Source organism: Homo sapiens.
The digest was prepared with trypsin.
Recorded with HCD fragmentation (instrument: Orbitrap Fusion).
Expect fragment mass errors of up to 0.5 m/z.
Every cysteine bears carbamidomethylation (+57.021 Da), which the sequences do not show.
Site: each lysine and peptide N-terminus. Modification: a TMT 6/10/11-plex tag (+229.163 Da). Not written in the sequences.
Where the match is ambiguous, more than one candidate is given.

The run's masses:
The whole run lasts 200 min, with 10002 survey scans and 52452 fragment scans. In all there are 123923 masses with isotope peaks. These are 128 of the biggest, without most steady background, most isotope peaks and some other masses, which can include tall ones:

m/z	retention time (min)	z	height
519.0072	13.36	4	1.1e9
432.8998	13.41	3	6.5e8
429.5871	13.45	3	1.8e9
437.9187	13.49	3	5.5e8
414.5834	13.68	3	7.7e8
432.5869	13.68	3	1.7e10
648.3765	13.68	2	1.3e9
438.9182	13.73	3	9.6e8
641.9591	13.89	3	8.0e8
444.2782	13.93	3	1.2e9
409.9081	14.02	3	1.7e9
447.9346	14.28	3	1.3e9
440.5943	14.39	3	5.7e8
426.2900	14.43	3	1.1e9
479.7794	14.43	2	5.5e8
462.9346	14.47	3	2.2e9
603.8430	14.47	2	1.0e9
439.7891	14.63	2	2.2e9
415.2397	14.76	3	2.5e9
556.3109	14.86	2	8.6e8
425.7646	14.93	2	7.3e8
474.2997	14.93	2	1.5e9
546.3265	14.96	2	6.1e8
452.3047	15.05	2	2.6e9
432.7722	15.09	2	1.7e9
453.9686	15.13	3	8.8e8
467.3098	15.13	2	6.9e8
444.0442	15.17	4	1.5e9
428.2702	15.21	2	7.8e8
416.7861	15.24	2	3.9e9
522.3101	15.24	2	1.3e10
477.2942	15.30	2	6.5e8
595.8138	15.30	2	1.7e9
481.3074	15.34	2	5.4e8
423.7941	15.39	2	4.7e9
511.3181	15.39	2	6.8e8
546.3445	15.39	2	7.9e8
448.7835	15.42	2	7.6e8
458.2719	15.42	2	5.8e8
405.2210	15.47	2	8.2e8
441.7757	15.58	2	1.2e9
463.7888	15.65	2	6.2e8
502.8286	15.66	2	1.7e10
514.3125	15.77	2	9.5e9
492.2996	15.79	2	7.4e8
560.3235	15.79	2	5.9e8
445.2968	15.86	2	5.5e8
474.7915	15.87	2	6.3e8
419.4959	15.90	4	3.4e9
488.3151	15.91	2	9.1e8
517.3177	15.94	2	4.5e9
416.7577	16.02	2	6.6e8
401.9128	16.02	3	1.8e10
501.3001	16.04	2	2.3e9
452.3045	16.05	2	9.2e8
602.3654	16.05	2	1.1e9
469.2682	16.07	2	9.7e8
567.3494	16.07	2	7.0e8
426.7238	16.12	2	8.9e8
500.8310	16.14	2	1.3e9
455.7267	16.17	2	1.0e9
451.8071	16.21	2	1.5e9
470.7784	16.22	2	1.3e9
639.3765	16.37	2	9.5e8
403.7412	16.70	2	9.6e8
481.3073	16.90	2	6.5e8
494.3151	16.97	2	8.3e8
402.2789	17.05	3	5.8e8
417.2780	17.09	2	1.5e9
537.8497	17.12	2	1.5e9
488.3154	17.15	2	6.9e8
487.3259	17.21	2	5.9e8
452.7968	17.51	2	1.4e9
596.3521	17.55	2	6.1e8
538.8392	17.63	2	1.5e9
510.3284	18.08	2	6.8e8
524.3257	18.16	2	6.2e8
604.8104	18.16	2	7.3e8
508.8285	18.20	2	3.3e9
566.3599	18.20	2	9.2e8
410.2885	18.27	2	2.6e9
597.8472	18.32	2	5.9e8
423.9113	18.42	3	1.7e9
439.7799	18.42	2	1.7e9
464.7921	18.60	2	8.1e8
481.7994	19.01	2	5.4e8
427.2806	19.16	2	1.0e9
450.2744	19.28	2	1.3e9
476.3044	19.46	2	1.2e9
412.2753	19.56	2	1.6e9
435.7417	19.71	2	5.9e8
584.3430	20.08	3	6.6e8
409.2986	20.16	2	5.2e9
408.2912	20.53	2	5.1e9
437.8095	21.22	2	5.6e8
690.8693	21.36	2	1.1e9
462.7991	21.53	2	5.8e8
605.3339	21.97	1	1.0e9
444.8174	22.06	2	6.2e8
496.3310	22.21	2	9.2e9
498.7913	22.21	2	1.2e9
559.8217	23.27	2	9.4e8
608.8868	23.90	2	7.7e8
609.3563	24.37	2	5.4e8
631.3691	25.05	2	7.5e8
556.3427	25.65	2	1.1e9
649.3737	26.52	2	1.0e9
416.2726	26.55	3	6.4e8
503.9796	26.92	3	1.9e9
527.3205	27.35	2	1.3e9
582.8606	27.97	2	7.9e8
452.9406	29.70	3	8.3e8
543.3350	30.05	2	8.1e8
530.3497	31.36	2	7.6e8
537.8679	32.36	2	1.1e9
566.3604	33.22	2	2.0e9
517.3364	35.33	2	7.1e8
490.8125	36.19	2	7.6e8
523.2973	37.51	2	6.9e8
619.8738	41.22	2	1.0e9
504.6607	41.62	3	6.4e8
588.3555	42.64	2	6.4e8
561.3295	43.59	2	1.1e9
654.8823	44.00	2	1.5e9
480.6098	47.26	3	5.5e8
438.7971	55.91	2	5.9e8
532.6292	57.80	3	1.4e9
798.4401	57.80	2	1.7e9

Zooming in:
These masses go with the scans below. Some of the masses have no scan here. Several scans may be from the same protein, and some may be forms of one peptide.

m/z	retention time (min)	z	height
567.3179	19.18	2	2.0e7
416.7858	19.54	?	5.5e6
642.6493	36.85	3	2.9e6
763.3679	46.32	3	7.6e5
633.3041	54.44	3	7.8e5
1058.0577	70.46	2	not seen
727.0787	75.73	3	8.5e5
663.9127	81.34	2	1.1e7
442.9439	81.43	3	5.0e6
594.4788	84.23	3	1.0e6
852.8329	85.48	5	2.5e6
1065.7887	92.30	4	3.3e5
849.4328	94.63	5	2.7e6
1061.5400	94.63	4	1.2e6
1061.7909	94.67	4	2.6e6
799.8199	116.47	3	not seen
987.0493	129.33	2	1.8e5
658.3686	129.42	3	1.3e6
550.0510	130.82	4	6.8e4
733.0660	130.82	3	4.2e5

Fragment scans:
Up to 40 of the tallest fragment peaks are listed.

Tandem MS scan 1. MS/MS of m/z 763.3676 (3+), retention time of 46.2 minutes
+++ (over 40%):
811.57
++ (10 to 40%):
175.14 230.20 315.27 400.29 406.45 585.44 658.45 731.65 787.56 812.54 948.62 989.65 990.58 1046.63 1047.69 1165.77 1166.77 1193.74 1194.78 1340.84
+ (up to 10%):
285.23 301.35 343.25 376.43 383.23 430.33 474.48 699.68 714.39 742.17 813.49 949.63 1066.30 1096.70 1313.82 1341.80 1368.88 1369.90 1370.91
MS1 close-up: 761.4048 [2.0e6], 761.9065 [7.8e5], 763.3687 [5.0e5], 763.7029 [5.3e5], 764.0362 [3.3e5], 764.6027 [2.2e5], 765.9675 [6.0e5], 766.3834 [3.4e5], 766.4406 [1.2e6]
Labelled peaks:
  175.14 y1 +R
  400.29 y3 +PQ
  585.44 y5 +GQ
  714.39 y6 +E
  811.57 y7 +P
  406.45 y7 2+
  948.62 y8 +H
  343.25 b1 +L
  430.33 b2 +S
  301.35 b5 2+ +GGG
  658.45 b6 +G
  787.56 b7 +E
  989.65 b9 +SD
  1046.63 b10 +G
  1193.74 b11 +F
  1340.84 b12 +F
  285.23 y2-H2O
  812.54 y7 iso1
  949.63 y8 iso1
  990.58 b9 iso1
  1047.69 b10 iso1
  1194.78 b11 iso1
  1341.80 b12 iso1
Proposed peptides:
* LSGGGGESDGFFHPEGQPQR (99%)
Source protein: RNA-binding protein 33 (RBM33, Q96EV2)

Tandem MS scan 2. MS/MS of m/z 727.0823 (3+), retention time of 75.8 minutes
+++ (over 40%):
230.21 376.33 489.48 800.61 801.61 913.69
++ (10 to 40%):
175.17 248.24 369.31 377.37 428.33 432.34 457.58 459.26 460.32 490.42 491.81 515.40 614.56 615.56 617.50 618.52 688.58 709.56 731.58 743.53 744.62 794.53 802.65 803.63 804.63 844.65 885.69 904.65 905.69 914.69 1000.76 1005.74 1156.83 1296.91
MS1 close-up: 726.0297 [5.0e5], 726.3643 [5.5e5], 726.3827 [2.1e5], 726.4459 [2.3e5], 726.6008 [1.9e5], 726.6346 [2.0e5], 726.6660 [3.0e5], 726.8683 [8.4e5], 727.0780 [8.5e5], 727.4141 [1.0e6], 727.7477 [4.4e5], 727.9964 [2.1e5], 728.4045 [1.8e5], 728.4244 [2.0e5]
Labelled peaks:
  376.33 y1 +K
  489.48 y2 +L
  617.50 y3 +Q
  688.58 y4 +A
  803.63 y5 +D
  904.65 y6 +T
  1005.74 y7 +T
  428.33 b2 +VV
  515.40 b3 +S
  614.56 b4 +V
  743.53 b5 +E
  800.61 b6 +G
  913.69 b7 +L
  457.58 b7 2+
  1000.76 b8 +S
  491.81 b8-H2O 2+
  1156.83 b10-H2O
  885.69 a7
  377.37 y1 iso1
  615.56 b4 iso1
  618.52 y3 iso1
  744.62 b5 iso1
  801.61 b6 iso1
  804.63 y5 iso1
  905.69 y6 iso1
  914.69 b7 iso1
Proposed peptides:
* VVSVEGLSSSTTDAQLK (99%)
Source protein: RNA-binding protein 33 (RBM33, Q96EV2)

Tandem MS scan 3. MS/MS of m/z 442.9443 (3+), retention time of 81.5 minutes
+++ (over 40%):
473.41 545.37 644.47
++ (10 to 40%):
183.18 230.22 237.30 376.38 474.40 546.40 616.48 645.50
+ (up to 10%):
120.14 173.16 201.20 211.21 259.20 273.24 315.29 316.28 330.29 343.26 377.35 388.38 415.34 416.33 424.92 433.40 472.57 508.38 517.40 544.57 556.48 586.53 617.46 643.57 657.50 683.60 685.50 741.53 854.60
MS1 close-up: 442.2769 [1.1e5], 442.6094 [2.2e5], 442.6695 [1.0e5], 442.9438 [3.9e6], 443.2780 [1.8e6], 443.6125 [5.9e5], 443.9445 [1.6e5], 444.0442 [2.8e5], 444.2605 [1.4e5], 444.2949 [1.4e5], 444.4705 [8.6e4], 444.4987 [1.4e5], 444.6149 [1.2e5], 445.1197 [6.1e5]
Labelled peaks:
  376.38 y1 +K
  473.41 y2 +P
  237.30 y2 2+
  586.53 y3 +L
  683.60 y4 +P
  416.33 b1 +W
  545.37 b2 +E
  644.47 b3 +V
  741.53 b4 +P
  854.60 b5 +L
  388.38 a1
  517.40 a2
  616.48 a3
  377.35 y1 iso1
  474.40 y2 iso1
  546.40 b2 iso1
  645.50 b3 iso1
Proposed peptides:
* WEVPLPK (99%)
Source protein: Ribosome biogenesis protein NSA2 homolog (NSA2, O95478)

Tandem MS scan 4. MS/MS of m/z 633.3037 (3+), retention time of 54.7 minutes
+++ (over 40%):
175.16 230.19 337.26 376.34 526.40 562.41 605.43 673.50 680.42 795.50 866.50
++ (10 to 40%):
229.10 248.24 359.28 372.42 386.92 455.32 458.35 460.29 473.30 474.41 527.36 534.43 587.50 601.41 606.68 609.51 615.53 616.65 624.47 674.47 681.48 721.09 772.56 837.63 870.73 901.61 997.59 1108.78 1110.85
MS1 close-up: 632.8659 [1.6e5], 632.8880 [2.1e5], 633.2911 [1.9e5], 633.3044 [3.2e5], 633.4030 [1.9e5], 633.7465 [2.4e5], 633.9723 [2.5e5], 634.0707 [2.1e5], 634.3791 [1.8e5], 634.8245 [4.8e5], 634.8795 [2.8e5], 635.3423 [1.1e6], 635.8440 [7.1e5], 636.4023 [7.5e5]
Labelled peaks:
  175.16 y1 +R
  460.29 y4 +AVD
  680.42 y6 +GY
  795.50 y7 +D
  866.50 y8 +A
  997.59 y9 +M
  455.32 b3 +PGA
  526.40 b4 +A
  673.50 b5 +M[Oxidation]
  772.56 b6 +V
  386.92 b6 2+
  901.61 b7 +E
  527.36 b4 iso1
  674.47 b5 iso1
  681.48 y6 iso1
Proposed peptides:
* PGAAM[Oxidation]VEMADGYAVDR (99%)
Source protein: Heterogeneous nuclear ribonucleoprotein L (HNRNPL, P14866)

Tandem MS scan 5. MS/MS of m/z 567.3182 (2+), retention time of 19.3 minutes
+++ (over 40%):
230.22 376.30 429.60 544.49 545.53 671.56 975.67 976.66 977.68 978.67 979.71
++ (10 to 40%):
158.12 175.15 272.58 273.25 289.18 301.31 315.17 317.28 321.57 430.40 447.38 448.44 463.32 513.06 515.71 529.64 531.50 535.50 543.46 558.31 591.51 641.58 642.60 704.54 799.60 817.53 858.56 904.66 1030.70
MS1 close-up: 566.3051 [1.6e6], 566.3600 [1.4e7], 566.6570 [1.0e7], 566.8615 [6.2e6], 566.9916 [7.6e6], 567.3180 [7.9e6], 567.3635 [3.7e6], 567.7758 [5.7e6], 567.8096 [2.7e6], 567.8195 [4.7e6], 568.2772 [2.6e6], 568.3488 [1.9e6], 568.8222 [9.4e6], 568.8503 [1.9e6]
Labelled peaks:
  175.15 y1 +R
  463.32 y4 +AGC
  704.54 y6 +IQ
  817.53 y7 +I
  317.28 b1 +S
  543.46 b3 +II
  671.56 b4 +Q
  799.60 b6 +AG
  158.12 y1-NH3
  289.18 a1
  558.31 parent-H2O 2+
Proposed peptides:
* SIIQAGCR (99%)
Source protein: NADPH-dependent 3-demethoxyubiquinone 3-hydroxylase, mitochondrial (COQ7, Q99807)

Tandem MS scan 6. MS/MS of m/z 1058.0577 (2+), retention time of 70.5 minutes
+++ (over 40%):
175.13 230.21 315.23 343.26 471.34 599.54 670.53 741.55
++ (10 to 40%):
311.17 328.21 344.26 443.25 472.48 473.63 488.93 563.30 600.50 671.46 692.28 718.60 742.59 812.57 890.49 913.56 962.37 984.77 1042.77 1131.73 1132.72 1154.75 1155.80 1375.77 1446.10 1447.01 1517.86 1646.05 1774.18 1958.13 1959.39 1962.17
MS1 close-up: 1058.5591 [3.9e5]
Labelled peaks:
  175.13 y1 +R
  563.30 y4 +LCD
  692.28 y5 +E
  890.49 y7 +PT
  1131.73 y10 +GLA
  343.26 b1 +I
  471.34 b2 +Q
  599.54 b3 +Q
  670.53 b4 +A
  741.55 b5 +A
  812.57 b6 +A
  913.56 b7 +T
  984.77 b8 +A
  1154.75 b10 +GL
  315.23 a1
  443.25 a2
  472.48 b2 iso1
  671.46 b4 iso1
  742.59 b5 iso1
Proposed peptides:
* IQQAAATAGLAPTELCDR (99%)
Source protein: Methionine--tRNA ligase, mitochondrial (MARS2, Q96GW9)

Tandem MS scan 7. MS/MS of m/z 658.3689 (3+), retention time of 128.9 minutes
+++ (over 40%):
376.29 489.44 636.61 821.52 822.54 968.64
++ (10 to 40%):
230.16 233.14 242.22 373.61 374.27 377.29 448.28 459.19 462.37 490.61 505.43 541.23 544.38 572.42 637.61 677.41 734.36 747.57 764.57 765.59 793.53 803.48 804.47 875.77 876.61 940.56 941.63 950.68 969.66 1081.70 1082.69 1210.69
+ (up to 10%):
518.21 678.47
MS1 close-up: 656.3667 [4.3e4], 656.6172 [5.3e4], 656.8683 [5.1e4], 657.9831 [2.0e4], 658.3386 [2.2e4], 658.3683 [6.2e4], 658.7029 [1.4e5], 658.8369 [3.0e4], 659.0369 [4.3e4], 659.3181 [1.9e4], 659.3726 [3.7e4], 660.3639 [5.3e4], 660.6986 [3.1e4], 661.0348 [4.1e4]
Labelled peaks:
  376.29 y1 +K
  489.44 y2 +L
  636.61 y3 +F
  764.57 y4 +Q
  448.28 b2 +FA
  677.41 b4 +ND
  734.36 b5 +G
  821.52 b6 +S
  968.64 b7 +F
  1081.70 b8 +L
  541.23 b8 2+
  747.57 y4-NH3
  544.38 b3-H2O
  803.48 b6-H2O
  637.61 y3 iso1
  822.54 b6 iso1
  969.66 b7 iso1
  1082.69 b8 iso1
Proposed peptides:
* FANDGSFLQQFLK (99%)
Source protein: SURP and G-patch domain-containing protein 1 (SUGP1, Q8IWZ8)

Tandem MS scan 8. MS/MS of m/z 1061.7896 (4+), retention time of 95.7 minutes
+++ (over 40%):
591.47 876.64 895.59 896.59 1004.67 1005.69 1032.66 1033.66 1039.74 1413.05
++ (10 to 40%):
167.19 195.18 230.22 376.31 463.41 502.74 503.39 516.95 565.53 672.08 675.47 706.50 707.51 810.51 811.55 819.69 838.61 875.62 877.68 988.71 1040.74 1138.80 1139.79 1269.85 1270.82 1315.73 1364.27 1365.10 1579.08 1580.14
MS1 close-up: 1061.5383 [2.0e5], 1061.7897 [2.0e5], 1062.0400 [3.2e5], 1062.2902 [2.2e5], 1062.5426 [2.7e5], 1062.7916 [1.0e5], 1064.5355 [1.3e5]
Labelled peaks:
  376.31 y1 +K
  463.41 y2 +S
  591.47 y3 +Q
  706.50 y4 +D
  819.69 y5 +L
  876.64 y6 +G
  1039.74 y7 +Y
  1138.80 y8 +V
  1269.85 y9 +M
  1579.08 y12 +PVL
  675.47 b4
  838.61 b5 +Y
  895.59 b6 +G
  1032.66 b7 +H
  516.95 b7 2+
  565.53 b8 2+ +P
  810.51 a5
  1004.67 a7
  877.68 y6 iso1
  896.59 b6 iso1
  1033.66 b7 iso1
  1040.74 y7 iso1
  1139.79 y8 iso1
  1270.82 y9 iso1
  1580.14 y12 iso1
Proposed peptides:
* YGPQYGHPPPPPPPPEYGPHADSPVLMVYGLDQSK via the M+1 peak (90%)
Source protein: Heterogeneous nuclear ribonucleoprotein L (HNRNPL, P14866)

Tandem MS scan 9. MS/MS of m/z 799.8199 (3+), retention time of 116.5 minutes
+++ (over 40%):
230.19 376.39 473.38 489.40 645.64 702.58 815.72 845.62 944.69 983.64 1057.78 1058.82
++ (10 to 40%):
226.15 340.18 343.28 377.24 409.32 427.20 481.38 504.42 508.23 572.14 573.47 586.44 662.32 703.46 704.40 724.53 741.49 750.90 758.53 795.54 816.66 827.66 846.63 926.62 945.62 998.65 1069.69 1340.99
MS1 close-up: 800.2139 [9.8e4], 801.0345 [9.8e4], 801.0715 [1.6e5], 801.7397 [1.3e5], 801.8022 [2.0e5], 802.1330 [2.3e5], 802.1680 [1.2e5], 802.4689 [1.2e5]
Labelled peaks:
  376.39 y1 +K
  489.40 y2 +L
  645.64 y4 +GV
  702.58 y5 +G
  815.72 y6 +L
  1340.99 y11
  343.28 b1 +I
  758.53 b5
  845.62 b6 +S
  944.69 b7 +V
  1057.78 b8 +L
  741.49 b5-NH3
  827.66 b6-H2O
  926.62 b7-H2O
  703.46 y5 iso1
  816.66 y6 iso1
  846.63 b6 iso1
  945.62 b7 iso1
  1058.82 b8 iso1
Proposed peptides:
* ITTVNSVLPQNSVLGGVLK (99%)
Source protein: E3 ubiquitin-protein ligase RNF169 (RNF169, Q8NCN4)

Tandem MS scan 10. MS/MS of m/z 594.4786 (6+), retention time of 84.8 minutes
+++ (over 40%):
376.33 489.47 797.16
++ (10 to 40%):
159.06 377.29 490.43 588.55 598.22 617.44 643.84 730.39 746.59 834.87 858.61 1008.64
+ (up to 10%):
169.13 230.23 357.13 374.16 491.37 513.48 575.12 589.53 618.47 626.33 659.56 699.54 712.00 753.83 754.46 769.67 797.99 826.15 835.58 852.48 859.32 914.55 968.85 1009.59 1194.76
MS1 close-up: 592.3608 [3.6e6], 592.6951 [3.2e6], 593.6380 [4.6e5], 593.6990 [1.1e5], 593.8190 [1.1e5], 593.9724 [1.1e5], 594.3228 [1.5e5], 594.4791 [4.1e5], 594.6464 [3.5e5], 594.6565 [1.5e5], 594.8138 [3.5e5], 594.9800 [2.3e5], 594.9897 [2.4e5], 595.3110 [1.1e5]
Labelled peaks:
  376.33 y1 +K
  489.47 y2 +L
  588.55 y3 +V
  659.56 y4 +A
  575.12 b7 2+
  712.00 b9 2+ +HH
  769.67 b10 2+ +D
  826.15 b11 2+ +I
  730.39 b16 3+
  1194.76 b18 2+ +AE
  797.16 b18 3+
  834.87 b19 3+ +L
  914.55 b22 3+ +APA
  490.43 y2 iso1
  589.53 y3 iso1
Proposed peptides:
* FRDEELEHHDIGLDHDAELAPAYAVLK (95%)
Source protein: NADPH-dependent 3-demethoxyubiquinone 3-hydroxylase, mitochondrial (COQ7, Q99807)

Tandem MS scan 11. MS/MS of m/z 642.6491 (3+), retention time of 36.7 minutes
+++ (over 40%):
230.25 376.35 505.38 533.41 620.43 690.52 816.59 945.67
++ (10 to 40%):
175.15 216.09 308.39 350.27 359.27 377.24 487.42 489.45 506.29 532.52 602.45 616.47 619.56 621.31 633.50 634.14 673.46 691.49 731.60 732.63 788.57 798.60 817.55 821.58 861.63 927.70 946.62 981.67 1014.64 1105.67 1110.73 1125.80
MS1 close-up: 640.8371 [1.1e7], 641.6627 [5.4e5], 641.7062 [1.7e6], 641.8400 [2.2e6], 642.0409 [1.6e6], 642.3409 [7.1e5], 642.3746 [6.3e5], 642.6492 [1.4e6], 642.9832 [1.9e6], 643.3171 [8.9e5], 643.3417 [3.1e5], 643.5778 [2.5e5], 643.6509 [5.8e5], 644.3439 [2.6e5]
Labelled peaks:
  376.35 y1 +K
  633.50 y3 +QE
  690.52 y4 +G
  821.58 y5 +M
  981.67 y6 +C
  1110.73 y7 +E
  533.41 b3 +STD
  620.43 b4 +S
  816.59 b6 +PV
  945.67 b7 +E
  1105.67 b8 +C
  487.42 y2-H2O
  616.47 y3-NH3
  673.46 y4-NH3
  602.45 b4-H2O
  359.27 y1-NH3 or b5 2+
  505.38 y2 or a3
  377.24 y1 iso1
  621.31 b4 iso1
  691.49 y4 iso1
  817.55 b6 iso1
  946.62 b7 iso1
Proposed peptides:
* STDSPVECMGQEK (99%)
Source protein: Tissue factor (F3, P13726)

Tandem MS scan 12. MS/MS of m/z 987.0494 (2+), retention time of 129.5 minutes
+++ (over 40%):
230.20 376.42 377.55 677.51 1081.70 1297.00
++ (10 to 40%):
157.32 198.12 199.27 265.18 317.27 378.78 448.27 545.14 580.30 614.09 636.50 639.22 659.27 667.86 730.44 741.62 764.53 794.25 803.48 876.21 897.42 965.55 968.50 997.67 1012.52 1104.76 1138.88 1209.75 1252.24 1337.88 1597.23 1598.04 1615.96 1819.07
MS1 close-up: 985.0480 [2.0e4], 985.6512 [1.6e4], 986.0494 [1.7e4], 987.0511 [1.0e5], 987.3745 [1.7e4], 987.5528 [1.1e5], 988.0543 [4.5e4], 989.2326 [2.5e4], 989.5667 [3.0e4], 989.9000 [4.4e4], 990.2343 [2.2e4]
Same neutral mass as scan 7, at another charge. Shared peaks include scan 7's b2, b4, b7, b8, y1, y3 and y4.
Labelled peaks:
  376.42 y1 +K
  636.50 y3 +FL
  764.53 y4 +Q
  1297.00 y9
  1597.23 y12 +AND
  448.27 b2 +FA
  677.51 b4 +ND
  968.50 b7 +GSF
  1081.70 b8 +L
  1209.75 b9 +Q
  1337.88 b10 +Q
  659.27 b4-H2O
  803.48 b6-H2O
Proposed peptides:
* FANDGSFLQQFLK (99%)
Source protein: SURP and G-patch domain-containing protein 1 (SUGP1, Q8IWZ8)

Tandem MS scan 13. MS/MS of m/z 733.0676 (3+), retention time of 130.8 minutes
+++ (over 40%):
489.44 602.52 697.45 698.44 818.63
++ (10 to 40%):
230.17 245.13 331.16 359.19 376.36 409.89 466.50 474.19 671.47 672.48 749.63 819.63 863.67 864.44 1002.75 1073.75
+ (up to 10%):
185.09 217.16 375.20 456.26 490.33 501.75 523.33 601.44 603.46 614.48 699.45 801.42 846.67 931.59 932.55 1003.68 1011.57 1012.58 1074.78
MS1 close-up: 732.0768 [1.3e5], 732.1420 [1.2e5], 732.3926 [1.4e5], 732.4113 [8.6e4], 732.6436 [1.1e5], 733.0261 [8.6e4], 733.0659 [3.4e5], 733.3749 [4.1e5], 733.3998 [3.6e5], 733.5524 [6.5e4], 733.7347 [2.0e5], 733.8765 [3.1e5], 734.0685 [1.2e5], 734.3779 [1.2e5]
Labelled peaks:
  375.20 y3 +AER
  697.45 y6 +PPQ
  1011.57 y9 +QAD
  614.48 b4
  671.47 b5 +G
  818.63 b6 +F
  409.89 b6 2+
  931.59 b7 +L
  466.50 b7 2+
  1002.75 b8 +A
  1073.75 b9 +A
  672.48 b5 iso1
  698.44 y6 iso1
  819.63 b6 iso1
  1003.68 b8 iso1
  1074.78 b9 iso1
Proposed peptides:
* AALEGFLAALQADPPQAER (99%)
Source protein: Amyloid beta precursor like protein 1 (APLP1, P51693)

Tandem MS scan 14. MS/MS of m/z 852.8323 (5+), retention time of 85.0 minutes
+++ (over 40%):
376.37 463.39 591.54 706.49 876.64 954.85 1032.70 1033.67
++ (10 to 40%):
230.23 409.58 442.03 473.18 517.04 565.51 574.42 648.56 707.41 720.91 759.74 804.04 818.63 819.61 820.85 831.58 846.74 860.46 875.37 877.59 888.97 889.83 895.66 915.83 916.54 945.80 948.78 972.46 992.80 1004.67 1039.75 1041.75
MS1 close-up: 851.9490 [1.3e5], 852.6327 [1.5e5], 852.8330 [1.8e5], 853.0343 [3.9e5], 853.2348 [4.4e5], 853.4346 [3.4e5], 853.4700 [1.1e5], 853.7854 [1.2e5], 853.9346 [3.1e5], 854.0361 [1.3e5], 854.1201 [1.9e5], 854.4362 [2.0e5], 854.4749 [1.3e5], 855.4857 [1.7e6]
Labelled peaks:
  376.37 y1 +K
  463.39 y2 +S
  591.54 y3 +Q
  706.49 y4 +D
  819.61 y5 +L
  876.64 y6 +G
  1039.75 y7 +Y
  895.66 b6
  1032.70 b7 +H
  517.04 b7 2+
  565.51 b8 2+ +P
  759.74 b12 2+
  860.46 b22 3+
  954.85 b25 3+ +SPV
  574.42 y3-NH3
  1004.67 a7
  707.41 y4 iso1
  1033.67 b7 iso1
Proposed peptides:
* YGPQYGHPPPPPPPPEYGPHADSPVLM[Oxidation]VYGLDQSK via the M+1 peak (90%)
Source protein: Heterogeneous nuclear ribonucleoprotein L (HNRNPL, P14866)

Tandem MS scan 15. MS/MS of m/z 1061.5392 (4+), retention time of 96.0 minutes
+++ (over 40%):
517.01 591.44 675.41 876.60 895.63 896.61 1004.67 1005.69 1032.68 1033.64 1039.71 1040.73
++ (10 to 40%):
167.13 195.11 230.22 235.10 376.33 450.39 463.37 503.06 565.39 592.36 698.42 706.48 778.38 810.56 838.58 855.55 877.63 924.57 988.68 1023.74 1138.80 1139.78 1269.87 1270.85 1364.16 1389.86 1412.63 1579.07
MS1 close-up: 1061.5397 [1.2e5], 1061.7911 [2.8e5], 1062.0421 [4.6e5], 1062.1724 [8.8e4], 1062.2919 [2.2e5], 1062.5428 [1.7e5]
Labelled peaks:
  376.33 y1 +K
  463.37 y2 +S
  591.44 y3 +Q
  706.48 y4 +D
  876.60 y6 +GL
  1039.71 y7 +Y
  1138.80 y8 +V
  1269.87 y9 +M
  1579.07 y12 +PVL
  1364.16 y23 2+
  1412.63 y24 2+ +P
  450.39 b2 +YG
  675.41 b4 +PQ
  838.58 b5 +Y
  895.63 b6 +G
  1032.68 b7 +H
  517.01 b7 2+
  565.39 b8 2+ +P
  810.56 a5
  1004.67 a7
  592.36 y3 iso1
  877.63 y6 iso1
  896.61 b6 iso1
  1033.64 b7 iso1
  1040.73 y7 iso1
  1139.78 y8 iso1
Proposed peptides:
* YGPQYGHPPPPPPPPEYGPHADSPVLMVYGLDQSK (99%)
Source protein: Heterogeneous nuclear ribonucleoprotein L (HNRNPL, P14866)

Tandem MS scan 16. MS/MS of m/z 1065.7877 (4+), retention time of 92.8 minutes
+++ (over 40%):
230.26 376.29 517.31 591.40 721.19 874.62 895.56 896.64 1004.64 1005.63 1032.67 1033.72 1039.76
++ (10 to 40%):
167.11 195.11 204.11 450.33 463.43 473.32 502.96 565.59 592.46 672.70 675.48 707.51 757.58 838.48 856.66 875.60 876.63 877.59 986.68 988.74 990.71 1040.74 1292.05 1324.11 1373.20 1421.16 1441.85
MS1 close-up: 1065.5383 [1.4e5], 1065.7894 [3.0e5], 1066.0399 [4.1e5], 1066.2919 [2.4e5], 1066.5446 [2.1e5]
Labelled peaks:
  376.29 y1 +K
  463.43 y2 +S
  591.40 y3 +Q
  876.63 y6 +GLD
  1039.76 y7 +Y
  450.33 b2 +YG
  675.48 b4 +PQ
  838.48 b5 +Y
  895.56 b6 +G
  1032.67 b7 +H
  565.59 b8 2+ +P
  856.66 b14 2+
  1324.11 b23-H2O 2+ or b10
  896.64 b6 iso1
  1033.72 b7 iso1
  1040.74 y7 iso1
Proposed peptides:
* YGPQYGHPPPPPPPPEYGPHADSPVLM[Oxidation]VYGLDQSK via the M+1 peak (85%)
* something unlisted (15%)
Source protein: Heterogeneous nuclear ribonucleoprotein L (HNRNPL, P14866)

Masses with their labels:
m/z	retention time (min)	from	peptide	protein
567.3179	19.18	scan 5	SIIQAGCR	COQ7
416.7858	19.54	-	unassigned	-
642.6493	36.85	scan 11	STDSPVECMGQEK	F3
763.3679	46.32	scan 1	LSGGGGESDGFFHPEGQPQR	RBM33
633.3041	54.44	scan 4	PGAAM[Oxidation]VEMADGYAVDR	HNRNPL
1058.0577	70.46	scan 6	IQQAAATAGLAPTELCDR	MARS2
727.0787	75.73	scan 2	VVSVEGLSSSTTDAQLK	RBM33
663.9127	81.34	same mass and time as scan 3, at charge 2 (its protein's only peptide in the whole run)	WEVPLPK	NSA2 (rests on one peptide)
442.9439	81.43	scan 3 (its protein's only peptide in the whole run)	WEVPLPK	NSA2 (rests on one peptide)
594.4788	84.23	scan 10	FRDEELEHHDIGLDHDAELAPAYAVLK	COQ7
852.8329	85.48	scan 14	YGPQYGHPPPPPPPPEYGPHADSPVLM[Oxidation]VYGLDQSK via the M+1 peak	HNRNPL
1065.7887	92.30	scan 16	YGPQYGHPPPPPPPPEYGPHADSPVLM[Oxidation]VYGLDQSK via the M+1 peak	HNRNPL
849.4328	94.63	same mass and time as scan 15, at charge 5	YGPQYGHPPPPPPPPEYGPHADSPVLMVYGLDQSK	HNRNPL
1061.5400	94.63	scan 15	YGPQYGHPPPPPPPPEYGPHADSPVLMVYGLDQSK	HNRNPL
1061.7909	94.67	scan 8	YGPQYGHPPPPPPPPEYGPHADSPVLMVYGLDQSK via the M+1 peak	HNRNPL
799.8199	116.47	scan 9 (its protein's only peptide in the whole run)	ITTVNSVLPQNSVLGGVLK	RNF169 (rests on one peptide)
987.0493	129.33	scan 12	FANDGSFLQQFLK	SUGP1
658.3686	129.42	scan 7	FANDGSFLQQFLK	SUGP1
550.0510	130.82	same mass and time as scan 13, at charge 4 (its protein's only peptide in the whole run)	AALEGFLAALQADPPQAER	APLP1 (rests on one peptide)
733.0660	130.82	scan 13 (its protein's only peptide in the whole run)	AALEGFLAALQADPPQAER	APLP1 (rests on one peptide)

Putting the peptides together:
- Scans 1 and 2: 2 peptides of RNA-binding protein 33 (RBM33, Q96EV2). These scans cover residues 990-1009 and 1099-1115 of its 1170 residues.
- Scans 4, 8, 14, 15 and 16: 2 peptides of Heterogeneous nuclear ribonucleoprotein L (HNRNPL, P14866). These scans cover residues 359-393 and 419-434 of its 589 residues.
- Scans 5 and 10: 2 peptides of NADPH-dependent 3-demethoxyubiquinone 3-hydroxylase, mitochondrial (COQ7, Q99807). These scans cover residues 174-208 of its 217 residues.